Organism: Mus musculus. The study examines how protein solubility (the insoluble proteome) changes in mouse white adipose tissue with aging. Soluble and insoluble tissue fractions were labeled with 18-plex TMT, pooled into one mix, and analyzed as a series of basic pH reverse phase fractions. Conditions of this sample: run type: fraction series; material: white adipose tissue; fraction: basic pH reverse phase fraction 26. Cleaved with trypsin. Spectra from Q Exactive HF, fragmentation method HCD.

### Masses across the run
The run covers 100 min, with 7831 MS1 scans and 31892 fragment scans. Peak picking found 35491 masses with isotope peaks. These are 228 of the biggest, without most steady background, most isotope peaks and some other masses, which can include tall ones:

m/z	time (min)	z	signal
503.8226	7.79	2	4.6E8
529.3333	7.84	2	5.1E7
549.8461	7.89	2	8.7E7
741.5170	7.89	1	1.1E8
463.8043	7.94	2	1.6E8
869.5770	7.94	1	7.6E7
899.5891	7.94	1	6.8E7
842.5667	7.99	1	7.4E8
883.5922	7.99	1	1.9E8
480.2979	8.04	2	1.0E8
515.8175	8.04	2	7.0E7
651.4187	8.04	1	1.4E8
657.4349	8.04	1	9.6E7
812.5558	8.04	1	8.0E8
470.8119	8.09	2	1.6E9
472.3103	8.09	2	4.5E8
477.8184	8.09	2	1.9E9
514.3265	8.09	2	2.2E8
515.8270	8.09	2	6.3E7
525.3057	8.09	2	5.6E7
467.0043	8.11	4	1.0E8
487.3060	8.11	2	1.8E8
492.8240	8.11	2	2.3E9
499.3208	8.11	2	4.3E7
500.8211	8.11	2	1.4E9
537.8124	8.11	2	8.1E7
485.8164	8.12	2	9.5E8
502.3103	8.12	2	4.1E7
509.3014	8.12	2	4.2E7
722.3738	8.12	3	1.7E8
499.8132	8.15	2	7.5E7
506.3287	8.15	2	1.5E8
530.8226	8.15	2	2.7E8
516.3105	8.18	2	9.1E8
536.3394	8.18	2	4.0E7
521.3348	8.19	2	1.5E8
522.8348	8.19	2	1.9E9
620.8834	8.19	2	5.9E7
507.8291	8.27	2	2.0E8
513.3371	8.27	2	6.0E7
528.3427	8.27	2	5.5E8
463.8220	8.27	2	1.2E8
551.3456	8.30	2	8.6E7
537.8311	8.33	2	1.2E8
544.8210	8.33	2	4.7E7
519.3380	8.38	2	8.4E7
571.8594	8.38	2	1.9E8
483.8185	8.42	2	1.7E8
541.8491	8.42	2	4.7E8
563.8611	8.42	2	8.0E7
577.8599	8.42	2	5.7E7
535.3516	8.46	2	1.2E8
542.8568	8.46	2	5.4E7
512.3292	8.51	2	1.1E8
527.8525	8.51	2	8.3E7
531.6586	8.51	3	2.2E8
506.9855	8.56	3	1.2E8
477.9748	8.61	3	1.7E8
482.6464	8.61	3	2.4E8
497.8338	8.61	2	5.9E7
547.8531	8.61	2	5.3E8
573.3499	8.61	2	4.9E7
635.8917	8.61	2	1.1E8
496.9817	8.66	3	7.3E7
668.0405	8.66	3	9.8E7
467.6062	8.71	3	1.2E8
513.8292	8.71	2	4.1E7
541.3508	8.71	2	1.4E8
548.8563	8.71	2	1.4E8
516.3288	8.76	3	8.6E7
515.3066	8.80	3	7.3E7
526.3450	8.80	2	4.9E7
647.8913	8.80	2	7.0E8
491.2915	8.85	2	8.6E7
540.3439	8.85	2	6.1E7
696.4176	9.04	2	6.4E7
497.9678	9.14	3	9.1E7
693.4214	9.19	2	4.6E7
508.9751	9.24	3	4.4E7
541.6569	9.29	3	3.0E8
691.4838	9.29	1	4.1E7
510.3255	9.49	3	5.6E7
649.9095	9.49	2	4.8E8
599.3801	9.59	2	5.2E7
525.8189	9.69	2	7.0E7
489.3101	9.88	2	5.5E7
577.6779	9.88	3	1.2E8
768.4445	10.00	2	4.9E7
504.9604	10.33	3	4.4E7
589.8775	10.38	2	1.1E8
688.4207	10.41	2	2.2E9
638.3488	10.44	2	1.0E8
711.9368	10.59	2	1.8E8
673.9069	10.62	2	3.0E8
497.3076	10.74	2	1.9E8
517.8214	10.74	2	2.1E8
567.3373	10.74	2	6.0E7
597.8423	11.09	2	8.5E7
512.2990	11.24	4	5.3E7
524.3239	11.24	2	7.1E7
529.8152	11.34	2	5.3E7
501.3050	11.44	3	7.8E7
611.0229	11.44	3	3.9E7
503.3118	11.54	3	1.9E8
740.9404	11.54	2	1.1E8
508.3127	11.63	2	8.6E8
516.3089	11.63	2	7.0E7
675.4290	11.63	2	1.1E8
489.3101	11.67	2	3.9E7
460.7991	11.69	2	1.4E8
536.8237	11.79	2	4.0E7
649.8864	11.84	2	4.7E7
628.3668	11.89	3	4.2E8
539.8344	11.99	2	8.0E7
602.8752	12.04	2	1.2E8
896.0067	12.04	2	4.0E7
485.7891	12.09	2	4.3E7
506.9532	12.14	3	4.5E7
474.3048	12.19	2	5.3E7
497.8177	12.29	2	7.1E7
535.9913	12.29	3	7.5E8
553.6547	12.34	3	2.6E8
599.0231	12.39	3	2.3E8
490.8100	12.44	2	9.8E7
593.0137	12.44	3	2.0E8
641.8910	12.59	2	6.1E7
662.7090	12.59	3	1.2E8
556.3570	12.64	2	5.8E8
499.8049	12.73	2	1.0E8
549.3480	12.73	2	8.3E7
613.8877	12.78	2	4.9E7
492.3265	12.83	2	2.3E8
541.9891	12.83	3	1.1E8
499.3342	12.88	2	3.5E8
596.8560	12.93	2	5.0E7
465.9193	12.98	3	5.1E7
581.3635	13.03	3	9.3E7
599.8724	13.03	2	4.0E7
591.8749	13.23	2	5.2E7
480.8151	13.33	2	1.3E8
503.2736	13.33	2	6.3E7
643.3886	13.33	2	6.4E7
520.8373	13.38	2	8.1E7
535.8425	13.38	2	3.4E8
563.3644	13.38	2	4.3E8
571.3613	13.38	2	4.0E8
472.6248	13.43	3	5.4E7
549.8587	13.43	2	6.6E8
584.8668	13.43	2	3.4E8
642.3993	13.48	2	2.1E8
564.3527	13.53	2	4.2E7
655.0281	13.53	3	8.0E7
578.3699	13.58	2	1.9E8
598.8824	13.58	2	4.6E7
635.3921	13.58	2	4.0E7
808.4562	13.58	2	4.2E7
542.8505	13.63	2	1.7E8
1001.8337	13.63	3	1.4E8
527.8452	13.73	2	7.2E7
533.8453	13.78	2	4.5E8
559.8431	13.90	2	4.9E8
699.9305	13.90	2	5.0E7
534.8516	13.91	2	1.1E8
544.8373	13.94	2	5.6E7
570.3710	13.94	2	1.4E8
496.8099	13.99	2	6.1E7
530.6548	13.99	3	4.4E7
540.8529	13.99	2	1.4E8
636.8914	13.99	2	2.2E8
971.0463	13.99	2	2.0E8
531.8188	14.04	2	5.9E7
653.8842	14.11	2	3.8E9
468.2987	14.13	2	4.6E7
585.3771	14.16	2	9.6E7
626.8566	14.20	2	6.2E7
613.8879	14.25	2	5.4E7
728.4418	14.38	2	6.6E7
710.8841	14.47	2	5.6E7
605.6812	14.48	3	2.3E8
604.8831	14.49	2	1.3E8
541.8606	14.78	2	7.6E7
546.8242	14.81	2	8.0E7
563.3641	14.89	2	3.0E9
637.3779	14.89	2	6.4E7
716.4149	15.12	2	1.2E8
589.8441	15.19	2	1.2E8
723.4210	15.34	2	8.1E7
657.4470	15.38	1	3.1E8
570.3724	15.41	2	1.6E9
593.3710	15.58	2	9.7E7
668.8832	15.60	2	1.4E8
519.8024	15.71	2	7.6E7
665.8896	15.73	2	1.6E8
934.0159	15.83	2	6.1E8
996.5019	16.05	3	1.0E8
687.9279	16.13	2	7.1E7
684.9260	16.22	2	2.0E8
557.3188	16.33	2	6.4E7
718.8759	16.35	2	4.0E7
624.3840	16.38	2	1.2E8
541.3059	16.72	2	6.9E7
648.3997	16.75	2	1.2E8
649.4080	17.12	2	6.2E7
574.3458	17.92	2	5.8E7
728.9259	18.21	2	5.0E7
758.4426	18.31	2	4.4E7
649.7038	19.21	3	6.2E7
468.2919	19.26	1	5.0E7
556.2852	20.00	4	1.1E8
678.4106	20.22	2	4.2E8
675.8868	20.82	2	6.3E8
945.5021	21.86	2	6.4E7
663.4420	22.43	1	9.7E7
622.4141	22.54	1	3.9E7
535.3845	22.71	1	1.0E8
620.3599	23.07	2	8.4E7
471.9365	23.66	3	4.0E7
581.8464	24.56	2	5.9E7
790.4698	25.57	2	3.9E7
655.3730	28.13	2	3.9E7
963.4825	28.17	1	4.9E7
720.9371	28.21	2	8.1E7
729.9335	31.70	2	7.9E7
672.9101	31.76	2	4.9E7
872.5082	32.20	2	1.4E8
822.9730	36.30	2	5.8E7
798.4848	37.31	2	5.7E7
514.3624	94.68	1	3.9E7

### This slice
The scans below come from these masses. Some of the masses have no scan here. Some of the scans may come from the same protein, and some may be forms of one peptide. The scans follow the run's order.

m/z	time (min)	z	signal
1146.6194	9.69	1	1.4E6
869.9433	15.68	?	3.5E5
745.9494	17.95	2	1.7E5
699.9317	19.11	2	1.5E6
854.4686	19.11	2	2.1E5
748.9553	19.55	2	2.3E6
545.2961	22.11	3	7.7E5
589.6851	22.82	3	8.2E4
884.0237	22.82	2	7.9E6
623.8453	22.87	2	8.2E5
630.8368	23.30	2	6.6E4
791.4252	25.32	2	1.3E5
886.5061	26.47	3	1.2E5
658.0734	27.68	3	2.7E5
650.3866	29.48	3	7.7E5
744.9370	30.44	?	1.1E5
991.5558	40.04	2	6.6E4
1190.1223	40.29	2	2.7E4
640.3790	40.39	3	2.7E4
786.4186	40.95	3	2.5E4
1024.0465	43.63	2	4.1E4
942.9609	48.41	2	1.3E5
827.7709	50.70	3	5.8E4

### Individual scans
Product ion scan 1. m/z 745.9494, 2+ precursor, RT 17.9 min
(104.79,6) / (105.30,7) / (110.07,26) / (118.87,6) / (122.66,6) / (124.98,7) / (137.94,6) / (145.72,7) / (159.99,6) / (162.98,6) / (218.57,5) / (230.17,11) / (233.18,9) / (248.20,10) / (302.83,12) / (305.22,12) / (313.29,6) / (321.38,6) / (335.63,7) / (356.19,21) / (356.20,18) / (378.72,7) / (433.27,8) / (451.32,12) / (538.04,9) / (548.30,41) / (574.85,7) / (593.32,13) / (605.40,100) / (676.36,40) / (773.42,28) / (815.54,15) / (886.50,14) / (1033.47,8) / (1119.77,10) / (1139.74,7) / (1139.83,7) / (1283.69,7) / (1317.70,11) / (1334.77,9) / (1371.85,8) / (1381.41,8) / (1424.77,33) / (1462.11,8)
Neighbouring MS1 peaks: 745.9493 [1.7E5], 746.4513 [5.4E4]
Suggested sequence: [TMTpro]-QDQPLPGK[TMTpro], 0.98
Identified fragments: 305.22 is tag ion; 433.27 is b1; 451.32 is y1; 548.30 is b2; 605.40 is y3; 676.36 is b3; 773.42 is b4; 815.54 is y5; 886.50 is b5

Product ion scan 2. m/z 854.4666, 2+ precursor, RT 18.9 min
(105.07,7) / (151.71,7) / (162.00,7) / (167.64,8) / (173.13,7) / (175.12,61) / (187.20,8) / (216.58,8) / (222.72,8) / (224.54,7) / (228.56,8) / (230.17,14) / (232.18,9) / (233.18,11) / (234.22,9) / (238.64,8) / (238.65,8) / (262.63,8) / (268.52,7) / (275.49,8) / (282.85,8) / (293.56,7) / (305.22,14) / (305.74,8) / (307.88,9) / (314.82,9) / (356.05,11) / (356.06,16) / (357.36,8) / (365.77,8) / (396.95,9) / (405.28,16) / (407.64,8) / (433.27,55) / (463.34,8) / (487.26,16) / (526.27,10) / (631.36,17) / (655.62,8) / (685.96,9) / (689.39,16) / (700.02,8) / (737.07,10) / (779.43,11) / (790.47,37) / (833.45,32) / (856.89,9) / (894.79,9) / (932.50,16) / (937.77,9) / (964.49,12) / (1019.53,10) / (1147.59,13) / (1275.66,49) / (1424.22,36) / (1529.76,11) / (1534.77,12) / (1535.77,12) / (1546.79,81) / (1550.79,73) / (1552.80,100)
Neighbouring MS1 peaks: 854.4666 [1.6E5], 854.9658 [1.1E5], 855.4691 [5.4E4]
Suggested sequence: [TMTpro]-QQQSGMLGNSVVR, 0.99
Identified fragments: 175.12 is y1; 305.22 is tag ion; 405.28 is a1; 433.27 is b1; 631.36 is y6; 689.39 is b3; 833.45 is b5; 932.50 is y9; 964.49 is b6; 1019.53 is y10; 1147.59 is y11; 1275.66 is y12

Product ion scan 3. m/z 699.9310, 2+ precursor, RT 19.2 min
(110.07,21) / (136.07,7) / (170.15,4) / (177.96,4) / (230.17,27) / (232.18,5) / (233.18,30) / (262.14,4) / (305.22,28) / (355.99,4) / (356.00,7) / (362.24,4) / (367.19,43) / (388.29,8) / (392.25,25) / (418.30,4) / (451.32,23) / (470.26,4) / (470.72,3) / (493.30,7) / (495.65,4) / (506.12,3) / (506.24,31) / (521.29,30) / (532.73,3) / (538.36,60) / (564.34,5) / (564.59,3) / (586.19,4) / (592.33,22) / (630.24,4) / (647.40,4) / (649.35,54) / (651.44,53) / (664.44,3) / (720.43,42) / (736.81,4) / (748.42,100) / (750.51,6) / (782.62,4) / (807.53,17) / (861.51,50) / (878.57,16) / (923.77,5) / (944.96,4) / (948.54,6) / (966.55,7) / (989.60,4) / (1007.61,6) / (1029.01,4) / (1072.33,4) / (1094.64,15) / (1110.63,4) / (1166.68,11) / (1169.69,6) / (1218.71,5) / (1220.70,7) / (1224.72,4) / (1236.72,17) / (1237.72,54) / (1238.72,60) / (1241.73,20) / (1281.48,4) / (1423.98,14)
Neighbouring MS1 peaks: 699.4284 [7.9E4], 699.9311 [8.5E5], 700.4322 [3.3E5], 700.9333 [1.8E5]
Suggested sequence: [TMTpro]-SEAGVISK[TMTpro], 0.99
Identified fragments: 305.22 is tag ion; 392.25 is b1; 451.32 is y1; 493.30 is a2; 521.29 is b2; 538.36 is y2; 564.34 is a3; 592.33 is b3; 649.35 is b4; 651.44 is y3; 720.43 is a5; 748.42 is b5; 750.51 is y4; 807.53 is y5; 861.51 is b6; 878.57 is y6; 948.54 is b7; 989.60 is y7-H2O; 1007.61 is y7

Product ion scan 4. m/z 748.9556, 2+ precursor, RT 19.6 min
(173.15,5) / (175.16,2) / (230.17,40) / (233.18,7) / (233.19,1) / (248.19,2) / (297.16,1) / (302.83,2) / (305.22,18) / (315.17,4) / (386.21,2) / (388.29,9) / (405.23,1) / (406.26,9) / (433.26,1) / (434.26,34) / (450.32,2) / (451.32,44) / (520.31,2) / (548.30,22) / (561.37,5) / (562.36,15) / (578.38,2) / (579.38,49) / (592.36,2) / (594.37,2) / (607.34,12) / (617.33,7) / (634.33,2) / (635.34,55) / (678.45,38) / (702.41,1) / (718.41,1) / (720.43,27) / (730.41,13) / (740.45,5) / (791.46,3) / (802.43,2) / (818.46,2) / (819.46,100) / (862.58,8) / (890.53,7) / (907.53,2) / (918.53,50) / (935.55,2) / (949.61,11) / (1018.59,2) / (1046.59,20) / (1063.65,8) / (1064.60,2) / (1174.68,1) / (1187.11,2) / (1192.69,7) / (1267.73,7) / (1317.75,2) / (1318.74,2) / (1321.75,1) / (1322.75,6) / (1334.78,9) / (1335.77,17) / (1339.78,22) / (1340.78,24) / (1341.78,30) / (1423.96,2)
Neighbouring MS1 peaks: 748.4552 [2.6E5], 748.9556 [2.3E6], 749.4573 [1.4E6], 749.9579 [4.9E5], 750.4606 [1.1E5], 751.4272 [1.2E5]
Suggested sequence: [TMTpro]-ENSIAVQK[TMTpro], 0.99
Identified fragments: 297.16 is internal-NSI-H2O; 305.22 is tag ion; 315.17 is internal-NSI; 386.21 is internal-NSIA; 406.26 is a1; 434.26 is b1; 451.32 is y1; 520.31 is a2; 548.30 is b2; 561.37 is y2-H2O; 562.36 is y2-NH3; 579.38 is y2; 607.34 is a3; 617.33 is b3-H2O; 635.34 is b3; 678.45 is y3; 730.41 is b4-H2O; 740.45 is precursor-NH3 2+; 791.46 is a5; 802.43 is b5-NH3; 819.46 is b5; 862.58 is y5; 890.53 is a6; 918.53 is b6; 949.61 is y6; 1018.59 is a7; 1046.59 is b7; 1063.65 is y7

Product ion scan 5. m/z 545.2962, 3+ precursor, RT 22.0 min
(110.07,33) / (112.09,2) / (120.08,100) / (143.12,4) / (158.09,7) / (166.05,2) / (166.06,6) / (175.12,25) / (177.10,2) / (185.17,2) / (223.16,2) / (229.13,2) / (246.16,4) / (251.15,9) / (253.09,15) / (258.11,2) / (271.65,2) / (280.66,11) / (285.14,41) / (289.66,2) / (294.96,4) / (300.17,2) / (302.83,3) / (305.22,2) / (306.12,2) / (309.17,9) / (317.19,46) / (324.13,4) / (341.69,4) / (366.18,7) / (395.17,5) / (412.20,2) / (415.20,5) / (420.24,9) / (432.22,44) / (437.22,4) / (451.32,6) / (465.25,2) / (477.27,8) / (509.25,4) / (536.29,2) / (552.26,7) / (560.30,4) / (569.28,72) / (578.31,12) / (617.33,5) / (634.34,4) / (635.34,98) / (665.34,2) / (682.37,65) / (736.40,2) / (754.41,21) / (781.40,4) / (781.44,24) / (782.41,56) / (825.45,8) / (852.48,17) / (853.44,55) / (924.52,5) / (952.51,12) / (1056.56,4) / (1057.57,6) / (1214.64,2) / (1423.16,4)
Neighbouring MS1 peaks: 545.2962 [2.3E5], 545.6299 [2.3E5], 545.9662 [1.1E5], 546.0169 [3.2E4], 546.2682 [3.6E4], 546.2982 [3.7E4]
Suggested sequence: [TMTpro]-DGTGFAVIHDAAR, 0.99
Identified fragments: 110.07 is imm. H; 112.09 is imm. R-NH3; 120.08 is imm. F; 158.09 is y1-NH3; 175.12 is y1; 223.16 is internal-IH-CO; 229.13 is y2-NH3; 246.16 is y2; 251.15 is internal-IH; 253.09 is internal-HD; 258.11 is internal-DAA; 285.14 is y5 2+; 300.17 is y3-NH3; 305.22 is tag ion; 317.19 is y3; 324.13 is internal-HDA; 341.69 is y6 2+; 366.18 is internal-IHD; 395.17 is internal-HDAA; 415.20 is y4-NH3; 420.24 is b1; 432.22 is y4; 437.22 is internal-IHDA; 465.25 is internal-VIHD; 477.27 is b2; 552.26 is y5-NH3; 560.30 is b3-H2O; 569.28 is y5; 578.31 is b3; 617.33 is b4-H2O; 635.34 is b4; 665.34 is y6-NH3; 682.37 is y6; 754.41 is a5; 781.44 is y7; 782.41 is b5; 825.45 is a6; 852.48 is y8; 853.44 is b6; 924.52 is a7; 952.51 is b7; 1056.56 is y10; 1214.64 is y12

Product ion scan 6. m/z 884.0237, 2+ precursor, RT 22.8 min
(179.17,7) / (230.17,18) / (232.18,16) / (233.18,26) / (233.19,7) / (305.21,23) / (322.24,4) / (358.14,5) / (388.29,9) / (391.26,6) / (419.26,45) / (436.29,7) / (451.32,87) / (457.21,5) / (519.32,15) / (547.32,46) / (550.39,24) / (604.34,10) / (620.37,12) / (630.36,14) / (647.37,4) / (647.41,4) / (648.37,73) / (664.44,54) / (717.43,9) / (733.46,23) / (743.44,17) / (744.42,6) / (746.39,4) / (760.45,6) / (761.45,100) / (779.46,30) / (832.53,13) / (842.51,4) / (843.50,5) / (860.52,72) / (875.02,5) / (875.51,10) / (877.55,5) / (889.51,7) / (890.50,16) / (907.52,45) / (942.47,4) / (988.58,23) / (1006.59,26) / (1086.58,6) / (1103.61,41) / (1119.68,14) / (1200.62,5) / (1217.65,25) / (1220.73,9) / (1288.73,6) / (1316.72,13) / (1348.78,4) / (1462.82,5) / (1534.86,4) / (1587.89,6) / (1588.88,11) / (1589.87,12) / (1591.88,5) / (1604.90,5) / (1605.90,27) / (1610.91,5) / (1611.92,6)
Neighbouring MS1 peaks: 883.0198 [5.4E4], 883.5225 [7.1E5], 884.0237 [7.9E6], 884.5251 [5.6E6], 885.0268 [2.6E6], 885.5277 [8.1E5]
Suggested sequence: [TMTpro]-NQTLVQDNVK[TMTpro], 0.99
Identified fragments: 305.21 is tag ion; 358.14 is internal-QDN; 391.26 is a1; 419.26 is b1; 451.32 is y1; 457.21 is internal-VQDN; 519.32 is a2; 547.32 is b2; 550.39 is y2; 620.37 is a3; 630.36 is b3-H2O; 647.41 is y3-NH3; 648.37 is b3; 664.44 is y3; 733.46 is a4; 743.44 is b4-H2O; 744.42 is b4-NH3; 761.45 is b4; 779.46 is y4; 832.53 is a5; 842.51 is b5-H2O; 843.50 is b5-NH3; 860.52 is b5; 875.02 is precursor-H2O 2+; 875.51 is precursor-NH3 2+; 889.51 is y5-H2O; 890.50 is y5-NH3; 907.52 is y5; 988.58 is b6; 1006.59 is y6; 1086.58 is b7-NH3; 1103.61 is b7; 1119.68 is y7; 1200.62 is b8-NH3; 1217.65 is b8; 1220.73 is y8; 1288.73 is a9; 1316.72 is b9; 1348.78 is y9

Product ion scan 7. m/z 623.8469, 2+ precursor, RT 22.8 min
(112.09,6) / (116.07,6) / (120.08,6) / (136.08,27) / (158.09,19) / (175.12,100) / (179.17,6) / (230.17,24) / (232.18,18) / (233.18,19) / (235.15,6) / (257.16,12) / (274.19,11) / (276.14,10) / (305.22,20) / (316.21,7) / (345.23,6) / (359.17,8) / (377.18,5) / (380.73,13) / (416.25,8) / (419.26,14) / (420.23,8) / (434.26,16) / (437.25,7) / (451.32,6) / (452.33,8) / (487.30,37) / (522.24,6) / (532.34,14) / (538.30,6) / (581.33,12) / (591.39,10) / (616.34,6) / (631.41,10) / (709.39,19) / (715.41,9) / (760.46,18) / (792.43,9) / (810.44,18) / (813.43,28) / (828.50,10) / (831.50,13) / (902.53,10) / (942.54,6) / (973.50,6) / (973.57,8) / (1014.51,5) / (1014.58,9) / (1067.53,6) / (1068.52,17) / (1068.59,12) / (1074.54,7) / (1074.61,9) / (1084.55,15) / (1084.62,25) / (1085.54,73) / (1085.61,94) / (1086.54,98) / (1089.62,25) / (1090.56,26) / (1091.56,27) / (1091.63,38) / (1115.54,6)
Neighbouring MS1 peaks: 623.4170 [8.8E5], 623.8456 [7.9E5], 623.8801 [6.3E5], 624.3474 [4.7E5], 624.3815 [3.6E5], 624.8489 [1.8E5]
Suggested sequence: [TMTpro]-EFQTYVR, 0.99
Identified fragments: 112.09 is imm. R-NH3; 120.08 is imm. F; 136.08 is imm. Y; 158.09 is y1-NH3; 175.12 is y1; 257.16 is y2-NH3; 274.19 is y2; 305.22 is tag ion; 359.17 is internal-FQT-H2O; 377.18 is internal-FQT; 420.23 is y3-NH3; 434.26 is b1; 437.25 is y3; 538.30 is y4; 581.33 is b2; 709.39 is b3; 792.43 is b4-H2O; 810.44 is b4; 813.43 is y6; 973.50 is b5

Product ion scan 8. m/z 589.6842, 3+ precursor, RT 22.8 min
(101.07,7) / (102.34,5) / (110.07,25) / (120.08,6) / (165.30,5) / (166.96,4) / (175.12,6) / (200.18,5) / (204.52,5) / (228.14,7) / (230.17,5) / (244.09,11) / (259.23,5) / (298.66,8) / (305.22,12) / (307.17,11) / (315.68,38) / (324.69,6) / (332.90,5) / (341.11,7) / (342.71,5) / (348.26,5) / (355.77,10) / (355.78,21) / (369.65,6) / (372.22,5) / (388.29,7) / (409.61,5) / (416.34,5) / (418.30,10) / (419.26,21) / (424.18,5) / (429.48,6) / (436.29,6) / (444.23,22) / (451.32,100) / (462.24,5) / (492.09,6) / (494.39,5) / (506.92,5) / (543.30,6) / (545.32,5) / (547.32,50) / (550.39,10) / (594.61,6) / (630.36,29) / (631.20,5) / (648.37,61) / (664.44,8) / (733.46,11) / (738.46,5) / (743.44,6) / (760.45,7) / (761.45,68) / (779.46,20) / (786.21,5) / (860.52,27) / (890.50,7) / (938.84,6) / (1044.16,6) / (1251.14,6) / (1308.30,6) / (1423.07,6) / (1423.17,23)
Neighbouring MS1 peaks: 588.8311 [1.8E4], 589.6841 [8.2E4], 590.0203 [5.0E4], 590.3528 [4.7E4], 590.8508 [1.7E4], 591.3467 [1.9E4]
The same neutral mass as scan 6, in a different charge state and at about the same time. The peaks in common include that scan's b2, b3, b4, b5, y1, y2, y3 and y4.
Suggested sequence: [TMTpro]-NQTLVQDNVK[TMTpro], 0.99
Identified fragments: 101.07 is imm. Q; 228.14 is internal-VQ; 244.09 is internal-QD; 305.22 is tag ion; 419.26 is b1; 451.32 is y1; 547.32 is b2; 550.39 is y2; 630.36 is b3-H2O; 648.37 is b3; 664.44 is y3; 733.46 is a4; 743.44 is b4-H2O; 761.45 is b4; 779.46 is y4; 860.52 is b5; 890.50 is y5-NH3

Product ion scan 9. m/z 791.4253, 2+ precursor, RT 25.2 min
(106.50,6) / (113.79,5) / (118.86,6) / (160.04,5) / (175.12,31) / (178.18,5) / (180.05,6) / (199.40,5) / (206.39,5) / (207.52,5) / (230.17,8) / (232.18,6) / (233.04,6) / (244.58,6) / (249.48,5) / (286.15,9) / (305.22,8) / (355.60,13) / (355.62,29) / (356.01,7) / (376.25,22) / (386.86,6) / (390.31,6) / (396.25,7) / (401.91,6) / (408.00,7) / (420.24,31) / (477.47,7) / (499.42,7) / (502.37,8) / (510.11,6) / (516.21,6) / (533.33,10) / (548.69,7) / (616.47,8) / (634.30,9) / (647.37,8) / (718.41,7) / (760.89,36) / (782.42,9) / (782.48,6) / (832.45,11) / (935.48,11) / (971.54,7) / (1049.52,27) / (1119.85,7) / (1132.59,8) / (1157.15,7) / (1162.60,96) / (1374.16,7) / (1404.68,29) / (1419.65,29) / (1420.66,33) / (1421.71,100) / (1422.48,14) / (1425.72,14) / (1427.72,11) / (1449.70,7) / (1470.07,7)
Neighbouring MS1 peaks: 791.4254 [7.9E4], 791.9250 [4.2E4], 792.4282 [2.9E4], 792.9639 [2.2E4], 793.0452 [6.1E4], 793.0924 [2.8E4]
Suggested sequence: [TMTpro]-DLNANVNSFQR, 0.99
Identified fragments: 175.12 is y1; 286.15 is y2-NH3; 305.22 is tag ion; 420.24 is b1; 533.33 is b2; 634.30 is y5-NH3; 647.37 is b3; 718.41 is b4; 782.42 is precursor-H2O 2+; 832.45 is b5; 935.48 is y8; 1049.52 is y9; 1132.59 is b8; 1162.60 is y10

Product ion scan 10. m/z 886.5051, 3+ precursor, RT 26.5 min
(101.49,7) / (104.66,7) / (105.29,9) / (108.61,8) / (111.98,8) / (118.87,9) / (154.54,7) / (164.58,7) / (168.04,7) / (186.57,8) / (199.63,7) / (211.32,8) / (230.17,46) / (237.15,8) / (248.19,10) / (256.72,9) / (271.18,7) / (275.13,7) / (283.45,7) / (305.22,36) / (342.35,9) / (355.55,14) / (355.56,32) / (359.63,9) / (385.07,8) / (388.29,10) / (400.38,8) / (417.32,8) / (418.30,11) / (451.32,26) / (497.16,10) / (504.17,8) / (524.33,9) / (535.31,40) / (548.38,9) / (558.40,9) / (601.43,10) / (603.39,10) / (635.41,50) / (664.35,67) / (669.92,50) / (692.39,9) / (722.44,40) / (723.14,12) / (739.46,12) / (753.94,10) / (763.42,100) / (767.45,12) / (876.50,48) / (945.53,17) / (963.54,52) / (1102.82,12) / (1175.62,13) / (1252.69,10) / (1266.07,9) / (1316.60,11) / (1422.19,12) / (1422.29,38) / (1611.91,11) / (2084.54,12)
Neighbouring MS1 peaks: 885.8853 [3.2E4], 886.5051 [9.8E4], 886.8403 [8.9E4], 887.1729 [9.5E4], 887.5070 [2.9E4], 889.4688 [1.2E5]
Suggested sequence: [TMTpro]-TEEVLSPDGSPSK[TMTpro]SPSK[TMTpro], 0.99
Identified fragments: 305.22 is tag ion; 451.32 is y1; 535.31 is b2; 635.41 is y3; 664.35 is b3; 669.92 is y7 2+; 722.44 is y4; 763.42 is b4; 876.50 is b5; 945.53 is b6-H2O; 963.54 is b6; 1175.62 is b8

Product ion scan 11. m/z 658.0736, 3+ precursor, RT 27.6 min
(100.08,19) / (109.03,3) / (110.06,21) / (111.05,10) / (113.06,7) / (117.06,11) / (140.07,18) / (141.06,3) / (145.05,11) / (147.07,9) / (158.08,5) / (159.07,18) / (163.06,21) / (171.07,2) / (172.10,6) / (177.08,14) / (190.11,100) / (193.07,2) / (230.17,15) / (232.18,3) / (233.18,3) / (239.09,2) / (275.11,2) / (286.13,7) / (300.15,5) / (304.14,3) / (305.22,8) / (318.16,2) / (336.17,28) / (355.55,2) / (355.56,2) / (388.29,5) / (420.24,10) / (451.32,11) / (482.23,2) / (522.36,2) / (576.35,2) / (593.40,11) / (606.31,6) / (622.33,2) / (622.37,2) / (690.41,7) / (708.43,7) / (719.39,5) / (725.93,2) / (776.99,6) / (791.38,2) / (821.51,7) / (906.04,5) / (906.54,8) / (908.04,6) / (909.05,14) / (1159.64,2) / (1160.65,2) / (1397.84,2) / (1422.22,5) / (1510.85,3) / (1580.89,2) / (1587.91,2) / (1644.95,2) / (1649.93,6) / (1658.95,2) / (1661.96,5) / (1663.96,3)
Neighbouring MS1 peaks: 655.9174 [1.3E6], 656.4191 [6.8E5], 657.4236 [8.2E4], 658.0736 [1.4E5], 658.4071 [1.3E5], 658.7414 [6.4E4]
Suggested sequence: [TMTpro]-DGEIK[TMTpro]LDAAK[TMTpro], 0.90
Identified fragments: 305.22 is tag ion; 420.24 is b1; 451.32 is y1; 522.36 is y2; 576.35 is b5 2+; 593.40 is y3; 606.31 is b3; 690.41 is b7 2+; 708.43 is y4; 719.39 is b4; 725.93 is b8 2+; 776.99 is y9 2+; 821.51 is y5

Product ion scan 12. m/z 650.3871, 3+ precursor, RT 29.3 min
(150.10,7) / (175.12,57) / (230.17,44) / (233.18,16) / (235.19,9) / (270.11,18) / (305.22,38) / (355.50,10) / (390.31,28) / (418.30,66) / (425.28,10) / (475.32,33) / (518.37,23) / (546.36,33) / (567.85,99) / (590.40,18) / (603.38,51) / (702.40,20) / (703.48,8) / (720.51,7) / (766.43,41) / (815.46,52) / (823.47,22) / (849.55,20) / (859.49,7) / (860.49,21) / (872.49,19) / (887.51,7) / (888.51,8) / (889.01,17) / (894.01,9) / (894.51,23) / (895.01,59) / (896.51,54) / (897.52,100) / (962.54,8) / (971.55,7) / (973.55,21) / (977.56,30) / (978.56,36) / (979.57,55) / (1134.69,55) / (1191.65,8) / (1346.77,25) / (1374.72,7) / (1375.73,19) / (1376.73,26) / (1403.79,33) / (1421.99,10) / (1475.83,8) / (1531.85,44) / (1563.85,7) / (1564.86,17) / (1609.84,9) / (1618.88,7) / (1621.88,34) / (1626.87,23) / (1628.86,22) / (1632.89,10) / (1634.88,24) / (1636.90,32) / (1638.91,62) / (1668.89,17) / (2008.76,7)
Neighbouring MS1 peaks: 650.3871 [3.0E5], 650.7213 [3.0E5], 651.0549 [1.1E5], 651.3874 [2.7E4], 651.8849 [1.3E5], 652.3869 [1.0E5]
Suggested sequence: [TMTpro]-LGAGPDGVEEIK[TMTpro]R, 0.99
Identified fragments: 175.12 is y1; 270.11 is internal-GPD; 305.22 is tag ion; 390.31 is a1; 418.30 is b1; 425.28 is y4 2+; 475.32 is b2; 518.37 is a3; 546.36 is b3; 567.85 is y7 2+; 590.40 is y2-NH3; 603.38 is b4; 702.40 is y10 2+; 703.48 is y3-NH3; 720.51 is y3; 766.43 is y12 2+; 815.46 is b6; 849.55 is y4; 872.49 is b7; 971.55 is b8; 1134.69 is y7; 1346.77 is y9; 1403.79 is y10; 1531.85 is y12

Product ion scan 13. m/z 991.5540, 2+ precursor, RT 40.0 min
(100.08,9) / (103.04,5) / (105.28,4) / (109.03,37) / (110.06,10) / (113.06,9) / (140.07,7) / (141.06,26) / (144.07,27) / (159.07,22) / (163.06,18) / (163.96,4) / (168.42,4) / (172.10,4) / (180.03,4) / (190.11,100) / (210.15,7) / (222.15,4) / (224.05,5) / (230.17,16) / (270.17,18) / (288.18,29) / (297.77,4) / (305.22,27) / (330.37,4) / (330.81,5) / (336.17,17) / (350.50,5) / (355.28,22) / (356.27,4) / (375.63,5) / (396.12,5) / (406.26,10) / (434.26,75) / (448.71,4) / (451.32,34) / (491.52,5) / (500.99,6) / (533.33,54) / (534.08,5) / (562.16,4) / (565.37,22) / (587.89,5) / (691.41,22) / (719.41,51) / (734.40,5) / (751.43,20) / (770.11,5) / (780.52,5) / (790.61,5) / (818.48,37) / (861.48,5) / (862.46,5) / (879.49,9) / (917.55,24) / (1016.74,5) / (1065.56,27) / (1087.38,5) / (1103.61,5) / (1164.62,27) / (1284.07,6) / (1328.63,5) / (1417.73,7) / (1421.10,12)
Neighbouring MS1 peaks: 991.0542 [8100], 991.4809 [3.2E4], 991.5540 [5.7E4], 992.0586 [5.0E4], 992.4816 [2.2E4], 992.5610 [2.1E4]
Suggested sequence: [TMTpro]-EVWVVGEQGENK[TMTpro], 0.99
Identified fragments: 305.22 is tag ion; 406.26 is a1; 434.26 is b1; 451.32 is y1; 533.33 is b2; 565.37 is y2; 691.41 is a3; 719.41 is b3; 734.40 is y4-NH3; 751.43 is y4; 818.48 is b4; 861.48 is y5-H2O; 862.46 is y5-NH3; 879.49 is y5; 917.55 is b5; 1065.56 is y7; 1103.61 is b7; 1164.62 is y8; 1417.73 is b10

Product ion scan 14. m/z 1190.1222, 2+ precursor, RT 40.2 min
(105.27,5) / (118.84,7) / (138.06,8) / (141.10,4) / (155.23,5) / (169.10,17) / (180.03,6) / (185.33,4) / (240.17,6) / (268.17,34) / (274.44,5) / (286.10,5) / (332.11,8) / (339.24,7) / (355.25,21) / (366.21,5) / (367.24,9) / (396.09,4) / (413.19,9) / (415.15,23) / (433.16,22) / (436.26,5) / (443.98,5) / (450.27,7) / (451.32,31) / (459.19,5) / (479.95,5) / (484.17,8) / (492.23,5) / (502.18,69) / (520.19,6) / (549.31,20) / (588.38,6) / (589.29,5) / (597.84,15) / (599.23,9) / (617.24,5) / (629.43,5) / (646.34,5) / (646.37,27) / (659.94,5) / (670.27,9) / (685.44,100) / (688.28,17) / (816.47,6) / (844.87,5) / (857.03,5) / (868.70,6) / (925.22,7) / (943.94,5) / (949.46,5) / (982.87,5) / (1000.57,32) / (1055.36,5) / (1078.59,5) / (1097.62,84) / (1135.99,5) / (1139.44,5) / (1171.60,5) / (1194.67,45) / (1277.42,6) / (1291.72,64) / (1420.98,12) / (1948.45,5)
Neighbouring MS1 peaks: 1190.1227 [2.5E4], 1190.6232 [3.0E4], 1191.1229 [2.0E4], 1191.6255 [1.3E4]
Suggested sequence: [Acetyl]-SSDTSPAVVTTPPPPSMPHK[TMTpro], 0.99
Identified fragments: 141.10 is internal-PA-CO; 169.10 is internal-PA; 268.17 is internal-PAV; 332.11 is b3; 367.24 is internal-PAVV; 413.19 is internal-PPSM; 415.15 is b4-H2O; 433.16 is b4; 451.32 is y1; 502.18 is b5-H2O; 520.19 is b5; 588.38 is y2; 599.23 is b6-H2O; 617.24 is b6; 670.27 is b7-H2O; 685.44 is y3; 688.28 is b7; 816.47 is y4; 1000.57 is y6; 1097.62 is y7; 1194.67 is y8; 1291.72 is y9

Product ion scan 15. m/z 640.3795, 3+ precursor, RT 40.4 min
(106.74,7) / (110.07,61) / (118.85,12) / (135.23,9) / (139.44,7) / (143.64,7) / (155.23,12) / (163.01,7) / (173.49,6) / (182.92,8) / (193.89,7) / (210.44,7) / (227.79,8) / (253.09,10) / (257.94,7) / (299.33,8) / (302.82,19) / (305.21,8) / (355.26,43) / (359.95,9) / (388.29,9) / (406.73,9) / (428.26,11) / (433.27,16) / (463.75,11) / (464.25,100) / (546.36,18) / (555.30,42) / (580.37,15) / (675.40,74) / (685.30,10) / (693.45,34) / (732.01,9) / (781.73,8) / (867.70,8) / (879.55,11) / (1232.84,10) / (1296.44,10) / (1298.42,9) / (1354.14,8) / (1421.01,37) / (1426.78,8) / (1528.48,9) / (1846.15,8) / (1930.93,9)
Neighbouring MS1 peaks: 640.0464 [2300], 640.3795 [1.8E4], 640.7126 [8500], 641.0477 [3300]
Suggested sequence: [TMTpro]-QLEHDISVIEK[TMTpro], 0.99
Identified fragments: 110.07 is imm. H; 253.09 is internal-HD; 305.21 is tag ion; 406.73 is b4 2+; 433.27 is b1; 464.25 is b5 2+; 546.36 is b2; 555.30 is b7-H2O 2+; 580.37 is y2; 675.40 is b3; 693.45 is y3; 879.55 is y5

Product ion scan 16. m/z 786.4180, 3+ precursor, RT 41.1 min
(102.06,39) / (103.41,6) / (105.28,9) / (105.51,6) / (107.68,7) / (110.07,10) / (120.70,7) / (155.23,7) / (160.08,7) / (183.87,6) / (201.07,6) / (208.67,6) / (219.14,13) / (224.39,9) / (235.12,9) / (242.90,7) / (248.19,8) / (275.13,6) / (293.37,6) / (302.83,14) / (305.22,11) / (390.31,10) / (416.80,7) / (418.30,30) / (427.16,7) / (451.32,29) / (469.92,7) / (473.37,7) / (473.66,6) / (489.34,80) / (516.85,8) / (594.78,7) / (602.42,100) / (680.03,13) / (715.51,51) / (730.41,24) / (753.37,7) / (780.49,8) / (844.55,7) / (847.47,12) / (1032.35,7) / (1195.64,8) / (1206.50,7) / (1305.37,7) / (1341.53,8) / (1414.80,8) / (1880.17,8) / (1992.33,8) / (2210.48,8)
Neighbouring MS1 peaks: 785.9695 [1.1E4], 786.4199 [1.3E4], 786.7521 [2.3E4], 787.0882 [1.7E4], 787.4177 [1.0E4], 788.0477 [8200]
Suggested sequence: [TMTpro]-IALLEEENSRPHTNETSL, 0.90
Identified fragments: 102.06 is imm. E; 110.07 is imm. H; 219.14 is y2; 235.12 is internal-PH; 305.22 is tag ion; 390.31 is a1; 418.30 is b1; 489.34 is b2; 602.42 is b3; 715.51 is b4; 730.41 is b10 2+; 844.55 is b5; 847.47 is b12 2+

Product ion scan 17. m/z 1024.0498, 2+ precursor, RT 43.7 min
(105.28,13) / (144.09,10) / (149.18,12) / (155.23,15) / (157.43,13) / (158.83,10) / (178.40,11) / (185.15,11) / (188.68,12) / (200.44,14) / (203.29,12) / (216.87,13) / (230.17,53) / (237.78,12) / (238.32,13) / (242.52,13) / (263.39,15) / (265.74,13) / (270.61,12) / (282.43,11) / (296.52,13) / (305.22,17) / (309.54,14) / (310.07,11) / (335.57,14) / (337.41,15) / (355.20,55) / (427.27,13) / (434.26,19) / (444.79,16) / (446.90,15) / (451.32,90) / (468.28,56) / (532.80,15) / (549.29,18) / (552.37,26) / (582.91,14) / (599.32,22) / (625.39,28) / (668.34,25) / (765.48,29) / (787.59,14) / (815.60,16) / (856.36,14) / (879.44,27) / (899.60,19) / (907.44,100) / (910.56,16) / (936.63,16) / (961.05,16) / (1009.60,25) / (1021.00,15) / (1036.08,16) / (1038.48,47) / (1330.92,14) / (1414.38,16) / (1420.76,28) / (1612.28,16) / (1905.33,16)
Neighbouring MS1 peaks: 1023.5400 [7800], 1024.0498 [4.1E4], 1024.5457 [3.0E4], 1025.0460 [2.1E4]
Suggested sequence: [TMTpro]-EDTQEMPFNVTK[TMTpro], 0.90
Identified fragments: 305.22 is tag ion; 434.26 is b1; 451.32 is y1; 549.29 is b2; 552.37 is y2; 765.48 is y4; 879.44 is a5; 907.44 is b5; 1009.60 is y6; 1038.48 is b6

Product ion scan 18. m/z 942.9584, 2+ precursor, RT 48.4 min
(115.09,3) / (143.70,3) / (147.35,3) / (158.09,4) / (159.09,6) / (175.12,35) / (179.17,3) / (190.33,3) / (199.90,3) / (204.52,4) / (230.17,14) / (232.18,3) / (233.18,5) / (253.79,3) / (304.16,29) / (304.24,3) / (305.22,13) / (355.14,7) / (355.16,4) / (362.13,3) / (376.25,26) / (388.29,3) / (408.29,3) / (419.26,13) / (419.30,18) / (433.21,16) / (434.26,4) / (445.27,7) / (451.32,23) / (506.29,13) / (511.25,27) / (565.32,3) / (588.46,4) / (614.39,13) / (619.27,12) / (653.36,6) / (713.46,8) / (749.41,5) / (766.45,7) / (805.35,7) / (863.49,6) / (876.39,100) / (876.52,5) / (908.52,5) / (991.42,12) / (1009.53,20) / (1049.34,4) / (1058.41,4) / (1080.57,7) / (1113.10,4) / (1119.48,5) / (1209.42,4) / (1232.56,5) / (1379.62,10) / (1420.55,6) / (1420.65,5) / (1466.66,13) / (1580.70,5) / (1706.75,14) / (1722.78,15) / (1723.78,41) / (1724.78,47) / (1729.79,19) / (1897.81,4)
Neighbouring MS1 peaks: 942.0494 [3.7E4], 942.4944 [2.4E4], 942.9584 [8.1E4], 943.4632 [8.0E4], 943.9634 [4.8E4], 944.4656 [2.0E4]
Suggested sequence: [TMTpro]-NSFLQDAWGEEER, 0.90
Identified fragments: 158.09 is y1-NH3; 159.09 is imm. W; 175.12 is y1; 304.16 is y2; 305.22 is tag ion; 419.26 is b1; 433.21 is y3; 506.29 is b2; 619.27 is y5; 653.36 is b3; 766.45 is b4; 805.35 is y6; 876.39 is y7; 991.42 is y8; 1009.53 is b6; 1080.57 is b7; 1119.48 is y9; 1232.56 is y10; 1379.62 is y11; 1466.66 is y12

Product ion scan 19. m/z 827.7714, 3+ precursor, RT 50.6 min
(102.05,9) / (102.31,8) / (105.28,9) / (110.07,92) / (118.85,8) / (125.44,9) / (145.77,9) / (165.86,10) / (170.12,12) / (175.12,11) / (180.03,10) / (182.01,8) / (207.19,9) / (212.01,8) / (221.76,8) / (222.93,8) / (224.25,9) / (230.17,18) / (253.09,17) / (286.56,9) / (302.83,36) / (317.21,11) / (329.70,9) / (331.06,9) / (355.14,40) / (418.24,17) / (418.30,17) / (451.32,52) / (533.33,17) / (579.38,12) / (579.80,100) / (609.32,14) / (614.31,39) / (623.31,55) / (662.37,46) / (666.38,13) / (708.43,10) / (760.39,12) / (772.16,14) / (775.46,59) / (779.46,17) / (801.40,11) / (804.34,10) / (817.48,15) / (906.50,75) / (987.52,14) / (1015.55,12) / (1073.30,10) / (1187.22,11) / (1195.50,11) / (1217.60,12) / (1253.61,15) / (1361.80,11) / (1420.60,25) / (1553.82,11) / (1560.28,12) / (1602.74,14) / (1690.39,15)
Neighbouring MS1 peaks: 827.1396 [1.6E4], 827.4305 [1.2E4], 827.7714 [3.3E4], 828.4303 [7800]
Suggested sequence: [TMTpro]-IDEIMHDSIQDTAEQK[TMTpro], 0.99
Identified fragments: 110.07 is imm. H; 253.09 is internal-HD; 418.30 is b1; 451.32 is y1; 533.33 is b2; 579.38 is y2; 579.80 is b7 2+; 614.31 is b8-H2O 2+; 623.31 is b8 2+; 662.37 is b3; 708.43 is y3; 775.46 is b4; 779.46 is y4; 801.40 is b11 2+; 906.50 is b5

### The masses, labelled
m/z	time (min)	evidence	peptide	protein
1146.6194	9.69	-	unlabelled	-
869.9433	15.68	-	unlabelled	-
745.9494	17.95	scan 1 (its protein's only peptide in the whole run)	[TMTpro]-QDQPLPGK[TMTpro]	Ano1 (rests on one peptide)
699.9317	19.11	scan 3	[TMTpro]-SEAGVISK[TMTpro]	Ap3b1
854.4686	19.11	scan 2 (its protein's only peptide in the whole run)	[TMTpro]-QQQSGMLGNSVVR	Dock9 (rests on one peptide)
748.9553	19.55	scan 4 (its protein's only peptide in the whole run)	[TMTpro]-ENSIAVQK[TMTpro]	Gbp7 (or a close relative) (rests on one peptide)
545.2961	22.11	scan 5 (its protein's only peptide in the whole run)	[TMTpro]-DGTGFAVIHDAAR	Cdkn2c (rests on one peptide)
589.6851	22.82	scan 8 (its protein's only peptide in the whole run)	[TMTpro]-NQTLVQDNVK[TMTpro]	Aqp1 (rests on one peptide)
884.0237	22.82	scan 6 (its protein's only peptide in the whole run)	[TMTpro]-NQTLVQDNVK[TMTpro]	Aqp1 (rests on one peptide)
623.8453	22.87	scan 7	[TMTpro]-EFQTYVR	Ap3b1
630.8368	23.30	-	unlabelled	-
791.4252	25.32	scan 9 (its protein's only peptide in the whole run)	[TMTpro]-DLNANVNSFQR	Atp6v0a4 (rests on one peptide)
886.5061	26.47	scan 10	[TMTpro]-TEEVLSPDGSPSK[TMTpro]SPSK[TMTpro]	Add3
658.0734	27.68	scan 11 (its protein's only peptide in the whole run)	[TMTpro]-DGEIK[TMTpro]LDAAK[TMTpro]	Sgcd (rests on one peptide)
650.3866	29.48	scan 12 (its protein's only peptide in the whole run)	[TMTpro]-LGAGPDGVEEIK[TMTpro]R	Rps6ka3 (rests on one peptide)
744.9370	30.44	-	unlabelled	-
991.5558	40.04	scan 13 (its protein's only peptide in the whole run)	[TMTpro]-EVWVVGEQGENK[TMTpro]	Uevld (rests on one peptide)
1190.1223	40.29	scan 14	[Acetyl]-SSDTSPAVVTTPPPPSMPHK[TMTpro]	Add3
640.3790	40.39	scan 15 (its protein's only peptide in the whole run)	[TMTpro]-QLEHDISVIEK[TMTpro]	Enkur (rests on one peptide)
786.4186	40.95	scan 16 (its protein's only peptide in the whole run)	[TMTpro]-IALLEEENSRPHTNETSL	Mcc (rests on one peptide)
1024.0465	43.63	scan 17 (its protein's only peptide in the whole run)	[TMTpro]-EDTQEMPFNVTK[TMTpro]	Serpinb6b (rests on one peptide)
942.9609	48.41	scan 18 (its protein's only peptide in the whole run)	[TMTpro]-NSFLQDAWGEEER	Lgals8 (rests on one peptide)
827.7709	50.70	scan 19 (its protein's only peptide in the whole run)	[TMTpro]-IDEIMHDSIQDTAEQK[TMTpro]	Fas (rests on one peptide)

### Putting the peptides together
- Scans 3 and 7: 2 peptides of AP-3 complex subunit beta-1 (Ap3b1, Q9Z1T1). These scans cover residues 331-338 and 409-415 of its 1105 residues.
- Scans 10 and 14: 2 peptides of Gamma-adducin (Add3, Q9QYB5). These scans cover residues 2-21 and 668-684 of its 706 residues.